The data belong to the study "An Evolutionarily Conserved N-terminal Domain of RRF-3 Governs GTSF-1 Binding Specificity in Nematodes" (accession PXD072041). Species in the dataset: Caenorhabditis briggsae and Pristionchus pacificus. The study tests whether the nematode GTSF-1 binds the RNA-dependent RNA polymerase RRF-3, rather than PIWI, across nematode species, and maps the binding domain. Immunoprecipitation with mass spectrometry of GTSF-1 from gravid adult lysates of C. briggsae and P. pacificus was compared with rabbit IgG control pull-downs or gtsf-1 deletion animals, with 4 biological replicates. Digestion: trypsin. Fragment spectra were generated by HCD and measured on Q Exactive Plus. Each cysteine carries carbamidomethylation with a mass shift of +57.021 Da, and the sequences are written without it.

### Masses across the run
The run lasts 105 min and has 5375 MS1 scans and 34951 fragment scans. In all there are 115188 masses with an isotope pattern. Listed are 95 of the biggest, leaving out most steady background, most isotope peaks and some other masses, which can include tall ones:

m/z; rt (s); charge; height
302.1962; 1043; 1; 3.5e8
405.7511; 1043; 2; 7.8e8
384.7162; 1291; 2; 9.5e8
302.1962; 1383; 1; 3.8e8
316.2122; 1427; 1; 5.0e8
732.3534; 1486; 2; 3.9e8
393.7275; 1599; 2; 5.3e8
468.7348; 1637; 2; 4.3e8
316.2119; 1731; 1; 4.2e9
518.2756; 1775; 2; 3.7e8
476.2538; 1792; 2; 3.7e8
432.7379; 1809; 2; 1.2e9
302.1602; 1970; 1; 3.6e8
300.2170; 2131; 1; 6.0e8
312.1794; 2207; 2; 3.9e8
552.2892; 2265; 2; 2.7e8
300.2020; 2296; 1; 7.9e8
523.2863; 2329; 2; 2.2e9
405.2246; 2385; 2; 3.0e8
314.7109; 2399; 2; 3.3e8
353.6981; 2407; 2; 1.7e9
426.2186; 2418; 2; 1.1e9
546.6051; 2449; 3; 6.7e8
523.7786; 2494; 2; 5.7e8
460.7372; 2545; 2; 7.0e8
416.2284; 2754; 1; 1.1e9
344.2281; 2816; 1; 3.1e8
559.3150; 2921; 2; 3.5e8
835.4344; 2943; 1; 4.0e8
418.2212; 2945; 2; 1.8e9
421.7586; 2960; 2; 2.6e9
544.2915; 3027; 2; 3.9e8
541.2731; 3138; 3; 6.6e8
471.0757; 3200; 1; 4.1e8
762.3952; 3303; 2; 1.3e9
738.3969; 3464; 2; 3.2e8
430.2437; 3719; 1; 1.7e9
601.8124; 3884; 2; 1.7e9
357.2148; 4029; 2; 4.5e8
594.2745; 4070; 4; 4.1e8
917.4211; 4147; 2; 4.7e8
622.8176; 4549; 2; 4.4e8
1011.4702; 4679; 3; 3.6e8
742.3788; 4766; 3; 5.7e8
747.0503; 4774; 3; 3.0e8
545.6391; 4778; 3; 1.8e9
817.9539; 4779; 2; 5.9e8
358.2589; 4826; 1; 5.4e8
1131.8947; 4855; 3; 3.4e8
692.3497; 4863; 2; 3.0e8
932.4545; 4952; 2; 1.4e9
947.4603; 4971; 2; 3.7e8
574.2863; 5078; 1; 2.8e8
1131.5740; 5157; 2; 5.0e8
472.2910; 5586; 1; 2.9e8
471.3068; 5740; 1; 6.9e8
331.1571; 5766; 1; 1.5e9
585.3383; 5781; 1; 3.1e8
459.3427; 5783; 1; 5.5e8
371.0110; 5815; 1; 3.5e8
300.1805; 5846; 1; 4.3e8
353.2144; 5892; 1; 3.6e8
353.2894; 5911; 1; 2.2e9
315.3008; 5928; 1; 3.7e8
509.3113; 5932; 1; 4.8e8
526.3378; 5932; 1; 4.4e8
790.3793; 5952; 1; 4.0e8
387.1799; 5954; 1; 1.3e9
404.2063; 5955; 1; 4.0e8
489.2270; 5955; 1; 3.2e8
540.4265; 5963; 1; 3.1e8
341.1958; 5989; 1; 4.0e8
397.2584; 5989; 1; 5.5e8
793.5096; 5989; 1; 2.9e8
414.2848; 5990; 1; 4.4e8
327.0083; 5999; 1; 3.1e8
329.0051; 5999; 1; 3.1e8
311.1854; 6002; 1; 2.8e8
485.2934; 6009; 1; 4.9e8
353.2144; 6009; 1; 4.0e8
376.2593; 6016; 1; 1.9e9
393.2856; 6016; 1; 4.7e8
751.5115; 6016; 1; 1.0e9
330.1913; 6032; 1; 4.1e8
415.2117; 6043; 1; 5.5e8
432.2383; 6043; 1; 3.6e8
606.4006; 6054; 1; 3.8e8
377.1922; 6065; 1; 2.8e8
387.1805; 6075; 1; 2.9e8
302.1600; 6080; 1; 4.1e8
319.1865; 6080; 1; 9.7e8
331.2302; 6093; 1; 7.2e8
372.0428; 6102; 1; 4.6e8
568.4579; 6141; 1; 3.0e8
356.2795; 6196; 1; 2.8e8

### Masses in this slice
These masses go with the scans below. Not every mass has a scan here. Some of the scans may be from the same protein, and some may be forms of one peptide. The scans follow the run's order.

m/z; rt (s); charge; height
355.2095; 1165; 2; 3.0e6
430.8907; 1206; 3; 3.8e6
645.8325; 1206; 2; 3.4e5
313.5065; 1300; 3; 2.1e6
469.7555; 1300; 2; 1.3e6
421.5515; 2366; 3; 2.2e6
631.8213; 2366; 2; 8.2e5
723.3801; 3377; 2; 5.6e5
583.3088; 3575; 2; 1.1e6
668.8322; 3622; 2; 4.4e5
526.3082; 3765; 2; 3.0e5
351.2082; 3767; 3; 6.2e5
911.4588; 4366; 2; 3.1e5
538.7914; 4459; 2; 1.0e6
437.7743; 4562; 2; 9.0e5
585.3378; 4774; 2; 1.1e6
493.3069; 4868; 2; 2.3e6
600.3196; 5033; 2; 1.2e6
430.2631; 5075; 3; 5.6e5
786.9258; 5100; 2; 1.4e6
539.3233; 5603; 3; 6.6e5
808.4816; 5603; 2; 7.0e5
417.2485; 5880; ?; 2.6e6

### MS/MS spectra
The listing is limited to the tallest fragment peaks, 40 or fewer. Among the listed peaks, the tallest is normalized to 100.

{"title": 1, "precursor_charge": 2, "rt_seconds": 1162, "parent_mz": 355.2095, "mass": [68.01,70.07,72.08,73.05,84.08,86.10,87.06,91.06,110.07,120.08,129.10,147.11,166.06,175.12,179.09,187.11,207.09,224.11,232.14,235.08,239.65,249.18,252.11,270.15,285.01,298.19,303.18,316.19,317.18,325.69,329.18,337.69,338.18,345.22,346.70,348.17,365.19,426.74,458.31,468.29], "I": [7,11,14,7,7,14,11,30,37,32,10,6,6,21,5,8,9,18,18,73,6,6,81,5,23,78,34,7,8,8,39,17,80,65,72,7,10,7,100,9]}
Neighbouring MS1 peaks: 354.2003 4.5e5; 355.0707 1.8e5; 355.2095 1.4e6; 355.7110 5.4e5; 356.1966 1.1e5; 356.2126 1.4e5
Proposed sequence: HGGLLGR
Probability: 0.40
Competing matches: HGGILGR, 0.40
From: Uncharacterized protein (WBGene00118565, A0A2A6CGN3, Pristionchus pacificus), if the peptide is right
Explained peaks (best match):
mz,ion
175.12,y(1)
232.14,y(2)
345.22,y(3)
458.31,y(4)
252.11,b(3)
365.19,b(4)
224.11,a(3)
346.70,parent-NH3 2+
86.10,L/I immonium
110.07,H immonium

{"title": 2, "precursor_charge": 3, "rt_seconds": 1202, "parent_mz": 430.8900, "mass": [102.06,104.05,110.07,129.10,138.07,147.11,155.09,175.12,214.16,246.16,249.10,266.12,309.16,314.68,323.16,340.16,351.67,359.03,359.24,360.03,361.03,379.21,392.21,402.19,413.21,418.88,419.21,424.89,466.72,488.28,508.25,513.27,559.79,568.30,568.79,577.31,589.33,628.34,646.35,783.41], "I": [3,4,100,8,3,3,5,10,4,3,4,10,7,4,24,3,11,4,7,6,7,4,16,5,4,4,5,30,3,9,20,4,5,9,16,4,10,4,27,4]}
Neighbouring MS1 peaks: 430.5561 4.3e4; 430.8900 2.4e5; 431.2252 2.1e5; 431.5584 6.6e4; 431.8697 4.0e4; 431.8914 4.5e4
Proposed sequence: HQIEHGTELAR
Probability: 0.99
Competing matches: none
From: Del-9 (WBGene00095216, A0A2A6CTU1, Pristionchus pacificus)
Explained peaks:
mz,ion
175.12,y(1)
246.16,y(2)
359.24,y(3)
488.28,y(4)
589.33,y(5)
646.35,y(6)
783.41,y(7)
392.21,y(7) 2+
513.27,y(9) 2+
577.31,y(10) 2+
266.12,b(2)
379.21,b(3)
508.25,b(4)
323.16,b(5) 2+
351.67,b(6) 2+
402.19,b(7) 2+
466.72,b(8) 2+
628.34,y(6)-H2O
314.68,y(6)-H2O 2+
568.30,y(10)-H2O 2+
568.79,y(10)-NH3 2+
249.10,b(2)-NH3
424.89,parent-H2O 3+
102.06,E immonium
110.07,H immonium

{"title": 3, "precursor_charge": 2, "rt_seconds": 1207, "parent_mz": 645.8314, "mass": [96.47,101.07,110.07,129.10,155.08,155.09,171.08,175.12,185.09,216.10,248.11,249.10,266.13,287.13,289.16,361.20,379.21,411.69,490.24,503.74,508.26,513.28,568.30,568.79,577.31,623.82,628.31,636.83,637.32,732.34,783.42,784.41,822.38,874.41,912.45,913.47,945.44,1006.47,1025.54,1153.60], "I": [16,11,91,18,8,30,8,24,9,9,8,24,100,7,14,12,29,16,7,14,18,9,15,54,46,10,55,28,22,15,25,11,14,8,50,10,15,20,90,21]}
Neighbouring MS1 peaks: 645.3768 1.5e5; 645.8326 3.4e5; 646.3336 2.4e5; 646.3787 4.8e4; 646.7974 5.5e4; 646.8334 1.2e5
The same neutral mass as scan 2, in a different charge state and at about the same time. Recurring here: that scan's b(2), b(3), b(4), y(1), y(7), y(9) 2+ and y(10) 2+.
Proposed sequence: HQIEHGTELAR
Probability: 0.99
Competing matches: none
From: Del-9 (WBGene00095216, A0A2A6CTU1, Pristionchus pacificus)
Explained peaks:
mz,ion
175.12,y(1)
783.42,y(7)
912.45,y(8)
1025.54,y(9)
513.28,y(9) 2+
1153.60,y(10)
577.31,y(10) 2+
266.13,b(2)
379.21,b(3)
508.26,b(4)
568.30,y(10)-H2O 2+
568.79,y(10)-NH3 2+
248.11,b(2)-H2O
249.10,b(2)-NH3
361.20,b(3)-H2O
490.24,b(4)-H2O
636.83,parent-H2O 2+
637.32,parent-NH3 2+
101.07,Q immonium
110.07,H immonium

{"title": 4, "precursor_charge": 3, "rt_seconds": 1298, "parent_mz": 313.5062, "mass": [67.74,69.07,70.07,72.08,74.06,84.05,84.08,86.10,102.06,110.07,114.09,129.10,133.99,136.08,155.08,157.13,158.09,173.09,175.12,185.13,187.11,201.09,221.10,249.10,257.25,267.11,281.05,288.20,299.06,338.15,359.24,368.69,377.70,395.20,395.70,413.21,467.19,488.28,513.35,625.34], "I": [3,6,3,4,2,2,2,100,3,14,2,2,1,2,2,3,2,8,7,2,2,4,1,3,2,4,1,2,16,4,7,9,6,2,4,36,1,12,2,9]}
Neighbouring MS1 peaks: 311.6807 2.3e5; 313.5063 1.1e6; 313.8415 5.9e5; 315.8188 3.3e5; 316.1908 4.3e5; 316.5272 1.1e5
Proposed sequence: IAEHEALR
Probability: 0.99
Competing matches: none
From: Del-9 (WBGene00095216, A0A2A6CTU1, Pristionchus pacificus)
Explained peaks:
mz,ion
175.12,y(1)
288.20,y(2)
359.24,y(3)
488.28,y(4)
625.34,y(5)
377.70,y(6) 2+
413.21,y(7) 2+
185.13,b(2)
158.09,y(1)-NH3
368.69,y(6)-H2O 2+
157.13,a(2)
173.09,AE-CO internal
201.09,AE internal
249.10,EH-H2O internal
267.11,EH internal
338.15,AEH internal
467.19,AEHE internal
84.05,E-H2O immonium
86.10,L/I immonium
102.06,E immonium
110.07,H immonium

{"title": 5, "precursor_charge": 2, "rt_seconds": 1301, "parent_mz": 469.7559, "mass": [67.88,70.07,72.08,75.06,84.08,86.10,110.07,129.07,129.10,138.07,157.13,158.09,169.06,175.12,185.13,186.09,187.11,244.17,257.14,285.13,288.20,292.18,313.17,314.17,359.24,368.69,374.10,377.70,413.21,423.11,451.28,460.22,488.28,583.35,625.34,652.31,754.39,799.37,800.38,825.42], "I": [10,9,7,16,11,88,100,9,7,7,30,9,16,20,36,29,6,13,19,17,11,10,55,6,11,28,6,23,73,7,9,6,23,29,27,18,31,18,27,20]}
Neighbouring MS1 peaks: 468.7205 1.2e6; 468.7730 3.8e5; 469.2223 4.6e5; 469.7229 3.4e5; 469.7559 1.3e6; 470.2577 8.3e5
The same neutral mass as scan 4, in a different charge state and at about the same time. Shared peaks include scan 4's b(2), y(1), y(2), y(3), y(4), y(5), y(6) 2+ and y(7) 2+.
Proposed sequence: IAEHEALR
Probability: 0.99
Competing matches: none
From: Del-9 (WBGene00095216, A0A2A6CTU1, Pristionchus pacificus)
Explained peaks:
mz,ion
175.12,y(1)
288.20,y(2)
359.24,y(3)
488.28,y(4)
625.34,y(5)
313.17,y(5) 2+
754.39,y(6)
377.70,y(6) 2+
825.42,y(7)
413.21,y(7) 2+
185.13,b(2)
314.17,b(3)
158.09,y(1)-NH3
368.69,y(6)-H2O 2+
157.13,a(2)
86.10,L/I immonium
110.07,H immonium

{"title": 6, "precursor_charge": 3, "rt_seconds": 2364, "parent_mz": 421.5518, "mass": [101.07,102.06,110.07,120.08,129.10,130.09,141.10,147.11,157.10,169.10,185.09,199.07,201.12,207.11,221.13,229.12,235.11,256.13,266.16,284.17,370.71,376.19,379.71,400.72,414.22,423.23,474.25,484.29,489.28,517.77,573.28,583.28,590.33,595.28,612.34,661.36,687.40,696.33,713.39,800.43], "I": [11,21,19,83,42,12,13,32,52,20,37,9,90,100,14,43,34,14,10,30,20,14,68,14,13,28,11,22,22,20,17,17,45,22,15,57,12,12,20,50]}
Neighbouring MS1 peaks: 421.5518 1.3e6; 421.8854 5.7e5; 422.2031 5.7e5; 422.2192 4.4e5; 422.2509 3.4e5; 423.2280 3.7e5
Proposed sequence: VESFSTQSIHK
Probability: 0.99
Competing matches: none
From: Del-9 (WBGene00095216, A0A2A6CTU1, Pristionchus pacificus)
Explained peaks:
mz,ion
147.11,y(1)
284.17,y(2)
484.29,y(4)
612.34,y(5)
713.39,y(6)
800.43,y(7)
400.72,y(7) 2+
474.25,y(8) 2+
517.77,y(9) 2+
229.12,b(2)
129.10,y(1)-H2O
130.09,y(1)-NH3
266.16,y(2)-H2O
573.28,y(10)-H2O 2+
201.12,a(2)
207.11,SF-CO internal
235.11,SF internal
101.07,Q immonium
102.06,E immonium
110.07,H immonium
120.08,F immonium

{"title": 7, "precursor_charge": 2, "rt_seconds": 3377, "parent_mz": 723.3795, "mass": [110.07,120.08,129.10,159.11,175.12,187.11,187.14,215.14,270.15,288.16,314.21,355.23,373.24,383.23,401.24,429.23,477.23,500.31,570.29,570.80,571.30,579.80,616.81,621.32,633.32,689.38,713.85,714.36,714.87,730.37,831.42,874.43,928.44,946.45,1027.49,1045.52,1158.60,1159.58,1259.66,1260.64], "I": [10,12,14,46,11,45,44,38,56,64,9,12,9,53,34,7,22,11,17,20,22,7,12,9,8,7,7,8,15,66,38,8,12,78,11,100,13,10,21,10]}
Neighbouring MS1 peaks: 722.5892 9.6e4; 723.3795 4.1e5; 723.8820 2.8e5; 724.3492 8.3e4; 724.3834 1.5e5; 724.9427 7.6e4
Proposed sequence: SVTIVDTPGVSNEK
Probability: 0.99
Competing matches: none
From: Del-9 (WBGene00095216, A0A2A6CTU1, Pristionchus pacificus)
Explained peaks:
mz,ion
477.23,y(4)
633.32,y(6)
730.37,y(7)
831.42,y(8)
946.45,y(9)
1045.52,y(10)
1158.60,y(11)
579.80,y(11) 2+
1259.66,y(12)
187.11,b(2)
288.16,b(3)
401.24,b(4)
500.31,b(5)
129.10,y(1)-H2O
928.44,y(9)-H2O
570.80,y(11)-H2O 2+
571.30,y(11)-NH3 2+
621.32,y(12)-H2O 2+
270.15,b(3)-H2O
383.23,b(4)-H2O
159.11,a(2)
373.24,a(4)
187.14,TI-CO internal
215.14,TI internal
314.21,VTI internal
429.23,TIVD internal

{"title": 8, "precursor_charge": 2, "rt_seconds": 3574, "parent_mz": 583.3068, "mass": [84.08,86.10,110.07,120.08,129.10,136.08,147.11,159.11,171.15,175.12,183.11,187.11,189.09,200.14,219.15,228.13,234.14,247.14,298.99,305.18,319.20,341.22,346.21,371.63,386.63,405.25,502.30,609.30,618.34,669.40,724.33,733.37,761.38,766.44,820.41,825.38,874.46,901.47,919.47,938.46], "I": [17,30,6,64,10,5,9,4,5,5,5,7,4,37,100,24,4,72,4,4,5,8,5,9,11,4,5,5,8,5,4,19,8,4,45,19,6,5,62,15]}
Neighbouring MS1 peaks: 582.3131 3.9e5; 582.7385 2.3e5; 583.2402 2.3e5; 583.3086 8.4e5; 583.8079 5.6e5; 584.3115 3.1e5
Proposed sequence: FVVSN[Deamidated]GIEATK
Probability: 0.99
Competing matches: none
From: Del-9 (WBGene00095216, A0A2A6CTU1, Pristionchus pacificus)
Explained peaks:
mz,ion
147.11,y(1)
319.20,y(3)
618.34,y(6)
733.37,y(7)
820.41,y(8)
919.47,y(9)
247.14,b(2)
346.21,b(3)
129.10,y(1)-H2O
901.47,y(9)-H2O
219.15,a(2)
159.11,VS-CO internal
187.11,VS internal
84.08,K-NH3 immonium
86.10,L/I immonium
120.08,F immonium

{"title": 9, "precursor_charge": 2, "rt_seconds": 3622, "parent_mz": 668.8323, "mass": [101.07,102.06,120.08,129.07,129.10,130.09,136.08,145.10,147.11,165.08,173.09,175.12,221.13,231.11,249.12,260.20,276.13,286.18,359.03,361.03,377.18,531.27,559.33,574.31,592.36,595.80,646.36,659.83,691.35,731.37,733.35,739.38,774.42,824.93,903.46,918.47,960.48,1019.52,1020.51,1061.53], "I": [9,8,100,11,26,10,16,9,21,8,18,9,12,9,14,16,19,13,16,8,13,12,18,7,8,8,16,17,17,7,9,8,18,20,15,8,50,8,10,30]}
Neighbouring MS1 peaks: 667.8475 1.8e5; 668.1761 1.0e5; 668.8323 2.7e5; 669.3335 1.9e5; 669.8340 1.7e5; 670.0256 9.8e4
Proposed sequence: GAFTGEQSPAMLK
Probability: 0.99
Competing matches: none
From: Spliceosome-associated protein CWC27 homolog (WBGene00112312, A0A2A6D3B5, Pristionchus pacificus)
Explained peaks:
mz,ion
147.11,y(1)
260.20,y(2)
559.33,y(5)
646.36,y(6)
774.42,y(7)
903.46,y(8)
960.48,y(9)
1061.53,y(10)
531.27,y(10) 2+
129.07,b(2)
276.13,b(3)
377.18,b(4)
129.10,y(1)-H2O
130.09,y(1)-NH3
595.80,y(11)-H2O 2+
101.07,a(2)
659.83,parent-H2O 2+
221.13,FT-CO internal
231.11,FT-H2O internal
249.12,FT internal
102.06,E immonium
120.08,F immonium

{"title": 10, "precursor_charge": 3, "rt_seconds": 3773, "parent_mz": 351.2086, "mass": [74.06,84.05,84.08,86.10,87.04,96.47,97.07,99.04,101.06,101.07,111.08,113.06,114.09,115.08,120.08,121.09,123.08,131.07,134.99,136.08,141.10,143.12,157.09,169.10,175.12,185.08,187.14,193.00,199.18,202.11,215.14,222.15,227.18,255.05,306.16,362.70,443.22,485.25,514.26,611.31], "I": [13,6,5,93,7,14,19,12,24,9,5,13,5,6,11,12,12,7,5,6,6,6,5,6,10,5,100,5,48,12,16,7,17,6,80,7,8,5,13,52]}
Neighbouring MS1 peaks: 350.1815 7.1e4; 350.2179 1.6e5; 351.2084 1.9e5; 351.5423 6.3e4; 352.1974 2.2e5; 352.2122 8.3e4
Proposed sequence: TLIIPAMHR
Probability: 0.95
Competing matches: none
From: Del-9 (WBGene00095216, A0A2A6CTU1, Pristionchus pacificus)
Explained peaks:
mz,ion
175.12,y(1)
443.22,y(3)
514.26,y(4)
611.31,y(5)
306.16,y(5) 2+
362.70,y(6) 2+
215.14,b(2)
74.06,a(1)
187.14,a(2)
141.10,PA-CO internal
169.10,PA internal
199.18,LI-CO internal
227.18,LI internal
86.10,L/I immonium

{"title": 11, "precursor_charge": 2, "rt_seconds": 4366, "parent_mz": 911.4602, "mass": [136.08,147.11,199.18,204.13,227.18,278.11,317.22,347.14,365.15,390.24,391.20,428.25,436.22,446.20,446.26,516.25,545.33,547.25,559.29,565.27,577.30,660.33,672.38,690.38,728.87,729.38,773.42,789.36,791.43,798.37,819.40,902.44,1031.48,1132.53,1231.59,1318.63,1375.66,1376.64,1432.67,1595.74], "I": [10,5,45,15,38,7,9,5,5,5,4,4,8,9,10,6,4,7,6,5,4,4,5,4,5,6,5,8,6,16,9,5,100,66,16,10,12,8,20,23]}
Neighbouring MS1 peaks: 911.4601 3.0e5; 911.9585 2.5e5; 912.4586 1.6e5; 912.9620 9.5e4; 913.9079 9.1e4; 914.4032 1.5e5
Proposed sequence: IIYGGSVTPDNCVELGK
Probability: 0.99
Competing matches: none
From: Spliceosome-associated protein CWC27 homolog (WBGene00112312, A0A2A6D3B5, Pristionchus pacificus)
Explained peaks:
mz,ion
147.11,y(1)
204.13,y(2)
317.22,y(3)
446.26,y(4)
545.33,y(5)
819.40,y(7)
1031.48,y(9)
516.25,y(9) 2+
1132.53,y(10)
1231.59,y(11)
1318.63,y(12)
1375.66,y(13)
1432.67,y(14)
1595.74,y(15)
798.37,y(15) 2+
227.18,b(2)
390.24,b(3)
690.38,b(7)
791.43,b(8)
1376.64,b(13)
428.25,y(4)-H2O
789.36,y(15)-H2O 2+
672.38,b(7)-H2O
773.42,b(8)-H2O
199.18,a(2)
902.44,parent-H2O 2+
278.11,YGG internal
365.15,YGGS internal
391.20,IYGG internal
136.08,Y immonium

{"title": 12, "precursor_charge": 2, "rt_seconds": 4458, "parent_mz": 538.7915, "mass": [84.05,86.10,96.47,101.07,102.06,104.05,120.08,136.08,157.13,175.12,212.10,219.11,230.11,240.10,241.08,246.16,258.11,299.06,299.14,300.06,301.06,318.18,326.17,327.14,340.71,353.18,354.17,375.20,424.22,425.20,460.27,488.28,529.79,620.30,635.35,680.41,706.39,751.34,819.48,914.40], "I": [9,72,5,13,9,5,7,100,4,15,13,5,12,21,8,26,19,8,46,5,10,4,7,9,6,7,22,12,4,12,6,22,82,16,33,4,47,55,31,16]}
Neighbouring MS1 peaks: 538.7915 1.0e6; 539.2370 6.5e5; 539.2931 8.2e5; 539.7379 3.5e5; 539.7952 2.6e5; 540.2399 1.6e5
Proposed sequence: QEIAFLEAR
Probability: 0.99
Competing matches: none
From: Del-9 (WBGene00095216, A0A2A6CTU1, Pristionchus pacificus)
Explained peaks:
mz,ion
175.12,y(1)
246.16,y(2)
375.20,y(3)
488.28,y(4)
635.35,y(5)
318.18,y(5) 2+
706.39,y(6)
819.48,y(7)
258.11,b(2)
240.10,b(2)-H2O
241.08,b(2)-NH3
353.18,b(3)-H2O
354.17,b(3)-NH3
424.22,b(4)-H2O
425.20,b(4)-NH3
101.07,a(1)
230.11,a(2)
529.79,parent-H2O 2+
219.11,AF internal
84.05,E-H2O immonium
86.10,L/I immonium
102.06,E immonium
120.08,F immonium

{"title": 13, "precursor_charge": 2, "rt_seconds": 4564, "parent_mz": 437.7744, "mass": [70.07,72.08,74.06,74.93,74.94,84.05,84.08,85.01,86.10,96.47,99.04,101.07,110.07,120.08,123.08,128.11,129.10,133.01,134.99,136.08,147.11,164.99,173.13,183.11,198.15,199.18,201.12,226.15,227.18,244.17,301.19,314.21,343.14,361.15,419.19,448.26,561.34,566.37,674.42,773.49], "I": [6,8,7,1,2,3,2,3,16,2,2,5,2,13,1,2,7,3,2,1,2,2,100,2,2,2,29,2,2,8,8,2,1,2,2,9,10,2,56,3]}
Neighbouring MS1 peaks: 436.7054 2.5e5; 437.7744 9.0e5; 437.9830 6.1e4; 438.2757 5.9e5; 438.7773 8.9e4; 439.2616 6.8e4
Proposed sequence: TVLLFGPK
Probability: 0.99
Competing matches: none
From: Del-9 (WBGene00095216, A0A2A6CTU1, Pristionchus pacificus)
Explained peaks:
mz,ion
147.11,y(1)
244.17,y(2)
301.19,y(3)
448.26,y(4)
561.34,y(5)
674.42,y(6)
773.49,y(7)
201.12,b(2)
314.21,b(3)
129.10,y(1)-H2O
226.15,y(2)-H2O
183.11,b(2)-H2O
74.06,a(1)
173.13,a(2)
199.18,LL-CO internal
227.18,LL internal
70.07,P immonium
72.08,V immonium
84.08,K-NH3 immonium
86.10,L/I immonium
120.08,F immonium

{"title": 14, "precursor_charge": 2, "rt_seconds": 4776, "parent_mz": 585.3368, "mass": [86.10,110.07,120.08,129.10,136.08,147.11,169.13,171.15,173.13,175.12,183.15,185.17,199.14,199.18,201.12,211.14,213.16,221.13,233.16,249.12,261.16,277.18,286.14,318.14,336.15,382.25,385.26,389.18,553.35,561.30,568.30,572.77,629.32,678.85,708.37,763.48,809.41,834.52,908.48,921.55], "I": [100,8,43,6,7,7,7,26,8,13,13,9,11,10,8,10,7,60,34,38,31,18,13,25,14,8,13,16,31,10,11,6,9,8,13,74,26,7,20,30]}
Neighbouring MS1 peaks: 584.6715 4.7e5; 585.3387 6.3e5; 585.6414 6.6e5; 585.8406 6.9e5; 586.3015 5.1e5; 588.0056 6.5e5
Proposed sequence: TFSAPIPPLAR
Probability: 0.99
Competing matches: none
From: Del-9 (WBGene00095216, A0A2A6CTU1, Pristionchus pacificus)
Explained peaks:
mz,ion
175.12,y(1)
553.35,y(5)
277.18,y(5) 2+
763.48,y(7)
382.25,y(7) 2+
834.52,y(8)
921.55,y(9)
249.12,b(2)
336.15,b(3)
318.14,b(3)-H2O
389.18,b(4)-H2O
221.13,a(2)
183.15,PI-CO internal
211.14,PI internal
86.10,L/I immonium
120.08,F immonium

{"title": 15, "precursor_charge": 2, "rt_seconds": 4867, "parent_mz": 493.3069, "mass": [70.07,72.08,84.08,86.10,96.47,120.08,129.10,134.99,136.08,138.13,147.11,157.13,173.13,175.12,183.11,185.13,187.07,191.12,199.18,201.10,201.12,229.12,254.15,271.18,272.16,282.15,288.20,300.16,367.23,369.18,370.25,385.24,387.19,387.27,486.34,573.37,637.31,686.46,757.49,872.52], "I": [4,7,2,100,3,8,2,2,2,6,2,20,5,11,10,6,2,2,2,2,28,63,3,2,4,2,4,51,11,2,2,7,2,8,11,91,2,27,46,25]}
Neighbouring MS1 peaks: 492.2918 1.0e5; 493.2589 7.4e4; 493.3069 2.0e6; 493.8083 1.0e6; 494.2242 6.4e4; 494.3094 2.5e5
Proposed sequence: LDAISVVLR
Probability: 0.99
Competing matches: none
From: Del-9 (WBGene00095216, A0A2A6CTU1, Pristionchus pacificus)
Explained peaks:
mz,ion
175.12,y(1)
288.20,y(2)
387.27,y(3)
486.34,y(4)
573.37,y(5)
686.46,y(6)
757.49,y(7)
872.52,y(8)
229.12,b(2)
300.16,b(3)
271.18,y(2)-NH3
370.25,y(3)-NH3
282.15,b(3)-H2O
201.12,a(2)
272.16,a(3)
157.13,AI-CO internal
185.13,AI internal
187.07,DA internal
387.19,DAIS internal
72.08,V immonium
86.10,L/I immonium

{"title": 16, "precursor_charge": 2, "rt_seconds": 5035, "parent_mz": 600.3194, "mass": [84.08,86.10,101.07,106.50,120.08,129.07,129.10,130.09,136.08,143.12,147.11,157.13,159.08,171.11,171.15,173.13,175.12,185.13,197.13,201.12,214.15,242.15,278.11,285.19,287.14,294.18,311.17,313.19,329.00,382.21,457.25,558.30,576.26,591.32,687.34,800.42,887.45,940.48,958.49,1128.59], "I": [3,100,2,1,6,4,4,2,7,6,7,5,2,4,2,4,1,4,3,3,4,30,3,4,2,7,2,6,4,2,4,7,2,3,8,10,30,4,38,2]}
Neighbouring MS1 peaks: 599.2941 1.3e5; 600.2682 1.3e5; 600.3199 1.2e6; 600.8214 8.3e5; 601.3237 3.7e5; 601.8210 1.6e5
Proposed sequence: AGIASLETYFK
Probability: 0.99
Competing matches: none
From: Del-9 (WBGene00095216, A0A2A6CTU1, Pristionchus pacificus)
Explained peaks:
mz,ion
147.11,y(1)
294.18,y(2)
457.25,y(3)
558.30,y(4)
687.34,y(5)
800.42,y(6)
887.45,y(7)
958.49,y(8)
1128.59,y(10)
129.07,b(2)
242.15,b(3)
313.19,b(4)
129.10,y(1)-H2O
130.09,y(1)-NH3
940.48,y(8)-H2O
382.21,b(5)-H2O
101.07,a(2)
214.15,a(3)
285.19,a(4)
591.32,parent-H2O 2+
143.12,GI-CO internal
157.13,IA-CO internal
159.08,AS internal
171.11,GI internal
173.13,SL-CO internal
185.13,IA internal
201.12,SL internal
84.08,K-NH3 immonium
86.10,L/I immonium
120.08,F immonium
136.08,Y immonium

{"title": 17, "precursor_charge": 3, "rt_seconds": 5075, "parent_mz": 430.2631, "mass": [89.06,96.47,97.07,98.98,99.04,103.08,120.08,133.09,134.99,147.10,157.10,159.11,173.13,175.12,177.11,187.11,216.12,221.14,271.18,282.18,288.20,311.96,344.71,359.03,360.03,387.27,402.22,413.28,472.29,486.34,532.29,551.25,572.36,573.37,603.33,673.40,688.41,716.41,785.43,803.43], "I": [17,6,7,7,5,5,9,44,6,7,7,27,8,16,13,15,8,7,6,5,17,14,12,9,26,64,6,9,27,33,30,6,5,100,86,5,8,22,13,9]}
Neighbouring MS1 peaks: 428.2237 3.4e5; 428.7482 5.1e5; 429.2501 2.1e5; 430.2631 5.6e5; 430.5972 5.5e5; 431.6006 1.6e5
Against scan 15, the neutral mass is about 303.17 Da heavier. Shared peaks include that scan's y(1), y(2), y(3), y(4) and y(5). Shifted by that mass: scan 15's b(2) to 532.29 (b(4) here), b(3) to 603.33 (b(5) here).
Proposed sequence: FRLDAISVVLR
Probability: 0.99
Competing matches: none
From: Del-9 (WBGene00095216, A0A2A6CTU1, Pristionchus pacificus)
Explained peaks:
mz,ion
175.12,y(1)
288.20,y(2)
387.27,y(3)
486.34,y(4)
573.37,y(5)
532.29,b(4)
603.33,b(5)
716.41,b(6)
803.43,b(7)
402.22,b(7) 2+
271.18,y(2)-NH3
785.43,b(7)-H2O
688.41,a(6)
159.11,SV-CO internal
187.11,SV internal
120.08,F immonium

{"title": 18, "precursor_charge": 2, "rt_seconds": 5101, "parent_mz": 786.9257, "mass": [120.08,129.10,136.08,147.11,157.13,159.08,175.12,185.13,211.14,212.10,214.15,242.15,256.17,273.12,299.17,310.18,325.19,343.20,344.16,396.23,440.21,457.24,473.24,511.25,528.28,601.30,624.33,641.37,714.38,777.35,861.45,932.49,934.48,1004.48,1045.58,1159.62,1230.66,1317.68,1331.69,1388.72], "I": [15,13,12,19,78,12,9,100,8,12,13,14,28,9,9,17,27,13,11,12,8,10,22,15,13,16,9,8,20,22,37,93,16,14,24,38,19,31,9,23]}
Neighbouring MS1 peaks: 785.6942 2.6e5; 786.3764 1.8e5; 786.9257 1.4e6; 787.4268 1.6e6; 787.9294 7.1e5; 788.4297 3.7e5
Proposed sequence: ALASANIAFLQYYK
Probability: 0.99
Competing matches: none
From: Del-9 (WBGene00095216, A0A2A6CTU1, Pristionchus pacificus)
Explained peaks:
mz,ion
147.11,y(1)
310.18,y(2)
473.24,y(3)
601.30,y(4)
714.38,y(5)
861.45,y(6)
932.49,y(7)
1045.58,y(8)
1159.62,y(9)
1230.66,y(10)
1317.68,y(11)
1388.72,y(12)
185.13,b(2)
256.17,b(3)
343.20,b(4)
528.28,b(6)
641.37,b(7)
129.10,y(1)-H2O
325.19,b(4)-H2O
396.23,b(5)-H2O
511.25,b(6)-NH3
624.33,b(7)-NH3
157.13,a(2)
159.08,AS internal
214.15,LQ-CO internal
242.15,LQ internal
273.12,SAN internal
299.17,ANI internal
344.16,ASAN internal
120.08,F immonium
136.08,Y immonium

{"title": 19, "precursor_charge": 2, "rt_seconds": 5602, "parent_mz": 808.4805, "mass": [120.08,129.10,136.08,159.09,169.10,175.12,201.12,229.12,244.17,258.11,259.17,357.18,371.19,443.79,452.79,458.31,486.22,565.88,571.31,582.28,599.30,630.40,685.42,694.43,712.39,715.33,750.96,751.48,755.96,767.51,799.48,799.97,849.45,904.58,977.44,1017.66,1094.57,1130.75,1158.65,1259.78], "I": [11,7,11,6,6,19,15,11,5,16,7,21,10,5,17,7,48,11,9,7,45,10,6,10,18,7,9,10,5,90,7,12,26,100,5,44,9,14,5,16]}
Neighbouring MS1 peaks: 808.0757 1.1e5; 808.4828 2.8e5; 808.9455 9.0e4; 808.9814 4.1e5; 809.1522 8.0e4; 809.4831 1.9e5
Proposed sequence: DLQELIHPLVAVLR
Probability: 0.99
Competing matches: none
From: Del-9 (WBGene00095216, A0A2A6CTU1, Pristionchus pacificus)
Explained peaks:
mz,ion
175.12,y(1)
458.31,y(4)
767.51,y(7)
904.58,y(8)
452.79,y(8) 2+
1017.66,y(9)
1130.75,y(10)
565.88,y(10) 2+
1259.78,y(11)
630.40,y(11) 2+
694.43,y(12) 2+
750.96,y(13) 2+
229.12,b(2)
357.18,b(3)
486.22,b(4)
599.30,b(5)
712.39,b(6)
849.45,b(7)
1158.65,b(10)
685.42,y(12)-H2O 2+
582.28,b(5)-NH3
201.12,a(2)
571.31,a(5)
799.48,parent-H2O 2+
799.97,parent-NH3 2+
258.11,QE internal
371.19,LQE internal

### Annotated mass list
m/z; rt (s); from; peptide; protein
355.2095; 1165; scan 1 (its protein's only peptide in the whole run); HGGLLGR (only a guess); Uncharacterized protein (A0A2A6CGN3), if the peptide is right (rests on one peptide)
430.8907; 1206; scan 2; HQIEHGTELAR; Del-9 (A0A2A6CTU1)
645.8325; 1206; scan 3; HQIEHGTELAR; Del-9 (A0A2A6CTU1)
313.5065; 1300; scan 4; IAEHEALR; Del-9 (A0A2A6CTU1)
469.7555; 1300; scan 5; IAEHEALR; Del-9 (A0A2A6CTU1)
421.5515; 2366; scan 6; VESFSTQSIHK; Del-9 (A0A2A6CTU1)
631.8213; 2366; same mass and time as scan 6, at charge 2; VESFSTQSIHK; Del-9 (A0A2A6CTU1)
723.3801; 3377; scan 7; SVTIVDTPGVSNEK; Del-9 (A0A2A6CTU1)
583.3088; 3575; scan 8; FVVSN[Deamidated]GIEATK; Del-9 (A0A2A6CTU1)
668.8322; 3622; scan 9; GAFTGEQSPAMLK; Spliceosome-associated protein CWC27 homolog (A0A2A6D3B5)
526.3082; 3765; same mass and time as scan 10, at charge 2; TLIIPAMHR; Del-9 (A0A2A6CTU1)
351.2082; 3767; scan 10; TLIIPAMHR; Del-9 (A0A2A6CTU1)
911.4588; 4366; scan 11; IIYGGSVTPDNCVELGK; Spliceosome-associated protein CWC27 homolog (A0A2A6D3B5)
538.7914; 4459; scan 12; QEIAFLEAR; Del-9 (A0A2A6CTU1)
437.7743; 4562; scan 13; TVLLFGPK; Del-9 (A0A2A6CTU1)
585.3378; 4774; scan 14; TFSAPIPPLAR; Del-9 (A0A2A6CTU1)
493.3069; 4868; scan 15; LDAISVVLR; Del-9 (A0A2A6CTU1)
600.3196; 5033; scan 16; AGIASLETYFK; Del-9 (A0A2A6CTU1)
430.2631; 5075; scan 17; FRLDAISVVLR; Del-9 (A0A2A6CTU1)
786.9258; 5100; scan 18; ALASANIAFLQYYK; Del-9 (A0A2A6CTU1)
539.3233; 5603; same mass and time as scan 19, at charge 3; DLQELIHPLVAVLR; Del-9 (A0A2A6CTU1)
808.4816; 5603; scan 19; DLQELIHPLVAVLR; Del-9 (A0A2A6CTU1)
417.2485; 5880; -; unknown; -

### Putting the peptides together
- Scans 2, 3, 4, 5, 6, 7, 8, 10, 12, 13, 14, 15, 16, 17, 18 and 19: 14 peptides of Del-9 (WBGene00095216, A0A2A6CTU1, Pristionchus pacificus). These scans cover residues 868-878, 900-916, 959-969, 974-993, 1008-1015, 1041-1051, 1066-1079, 1108-1118, 1165-1178 and 1203-1227 of its 1241 residues.
- Scans 9 and 11: 2 peptides of Spliceosome-associated protein CWC27 homolog (WBGene00112312, A0A2A6D3B5, Pristionchus pacificus). These scans cover residues 87-99 and 221-237 of its 735 residues.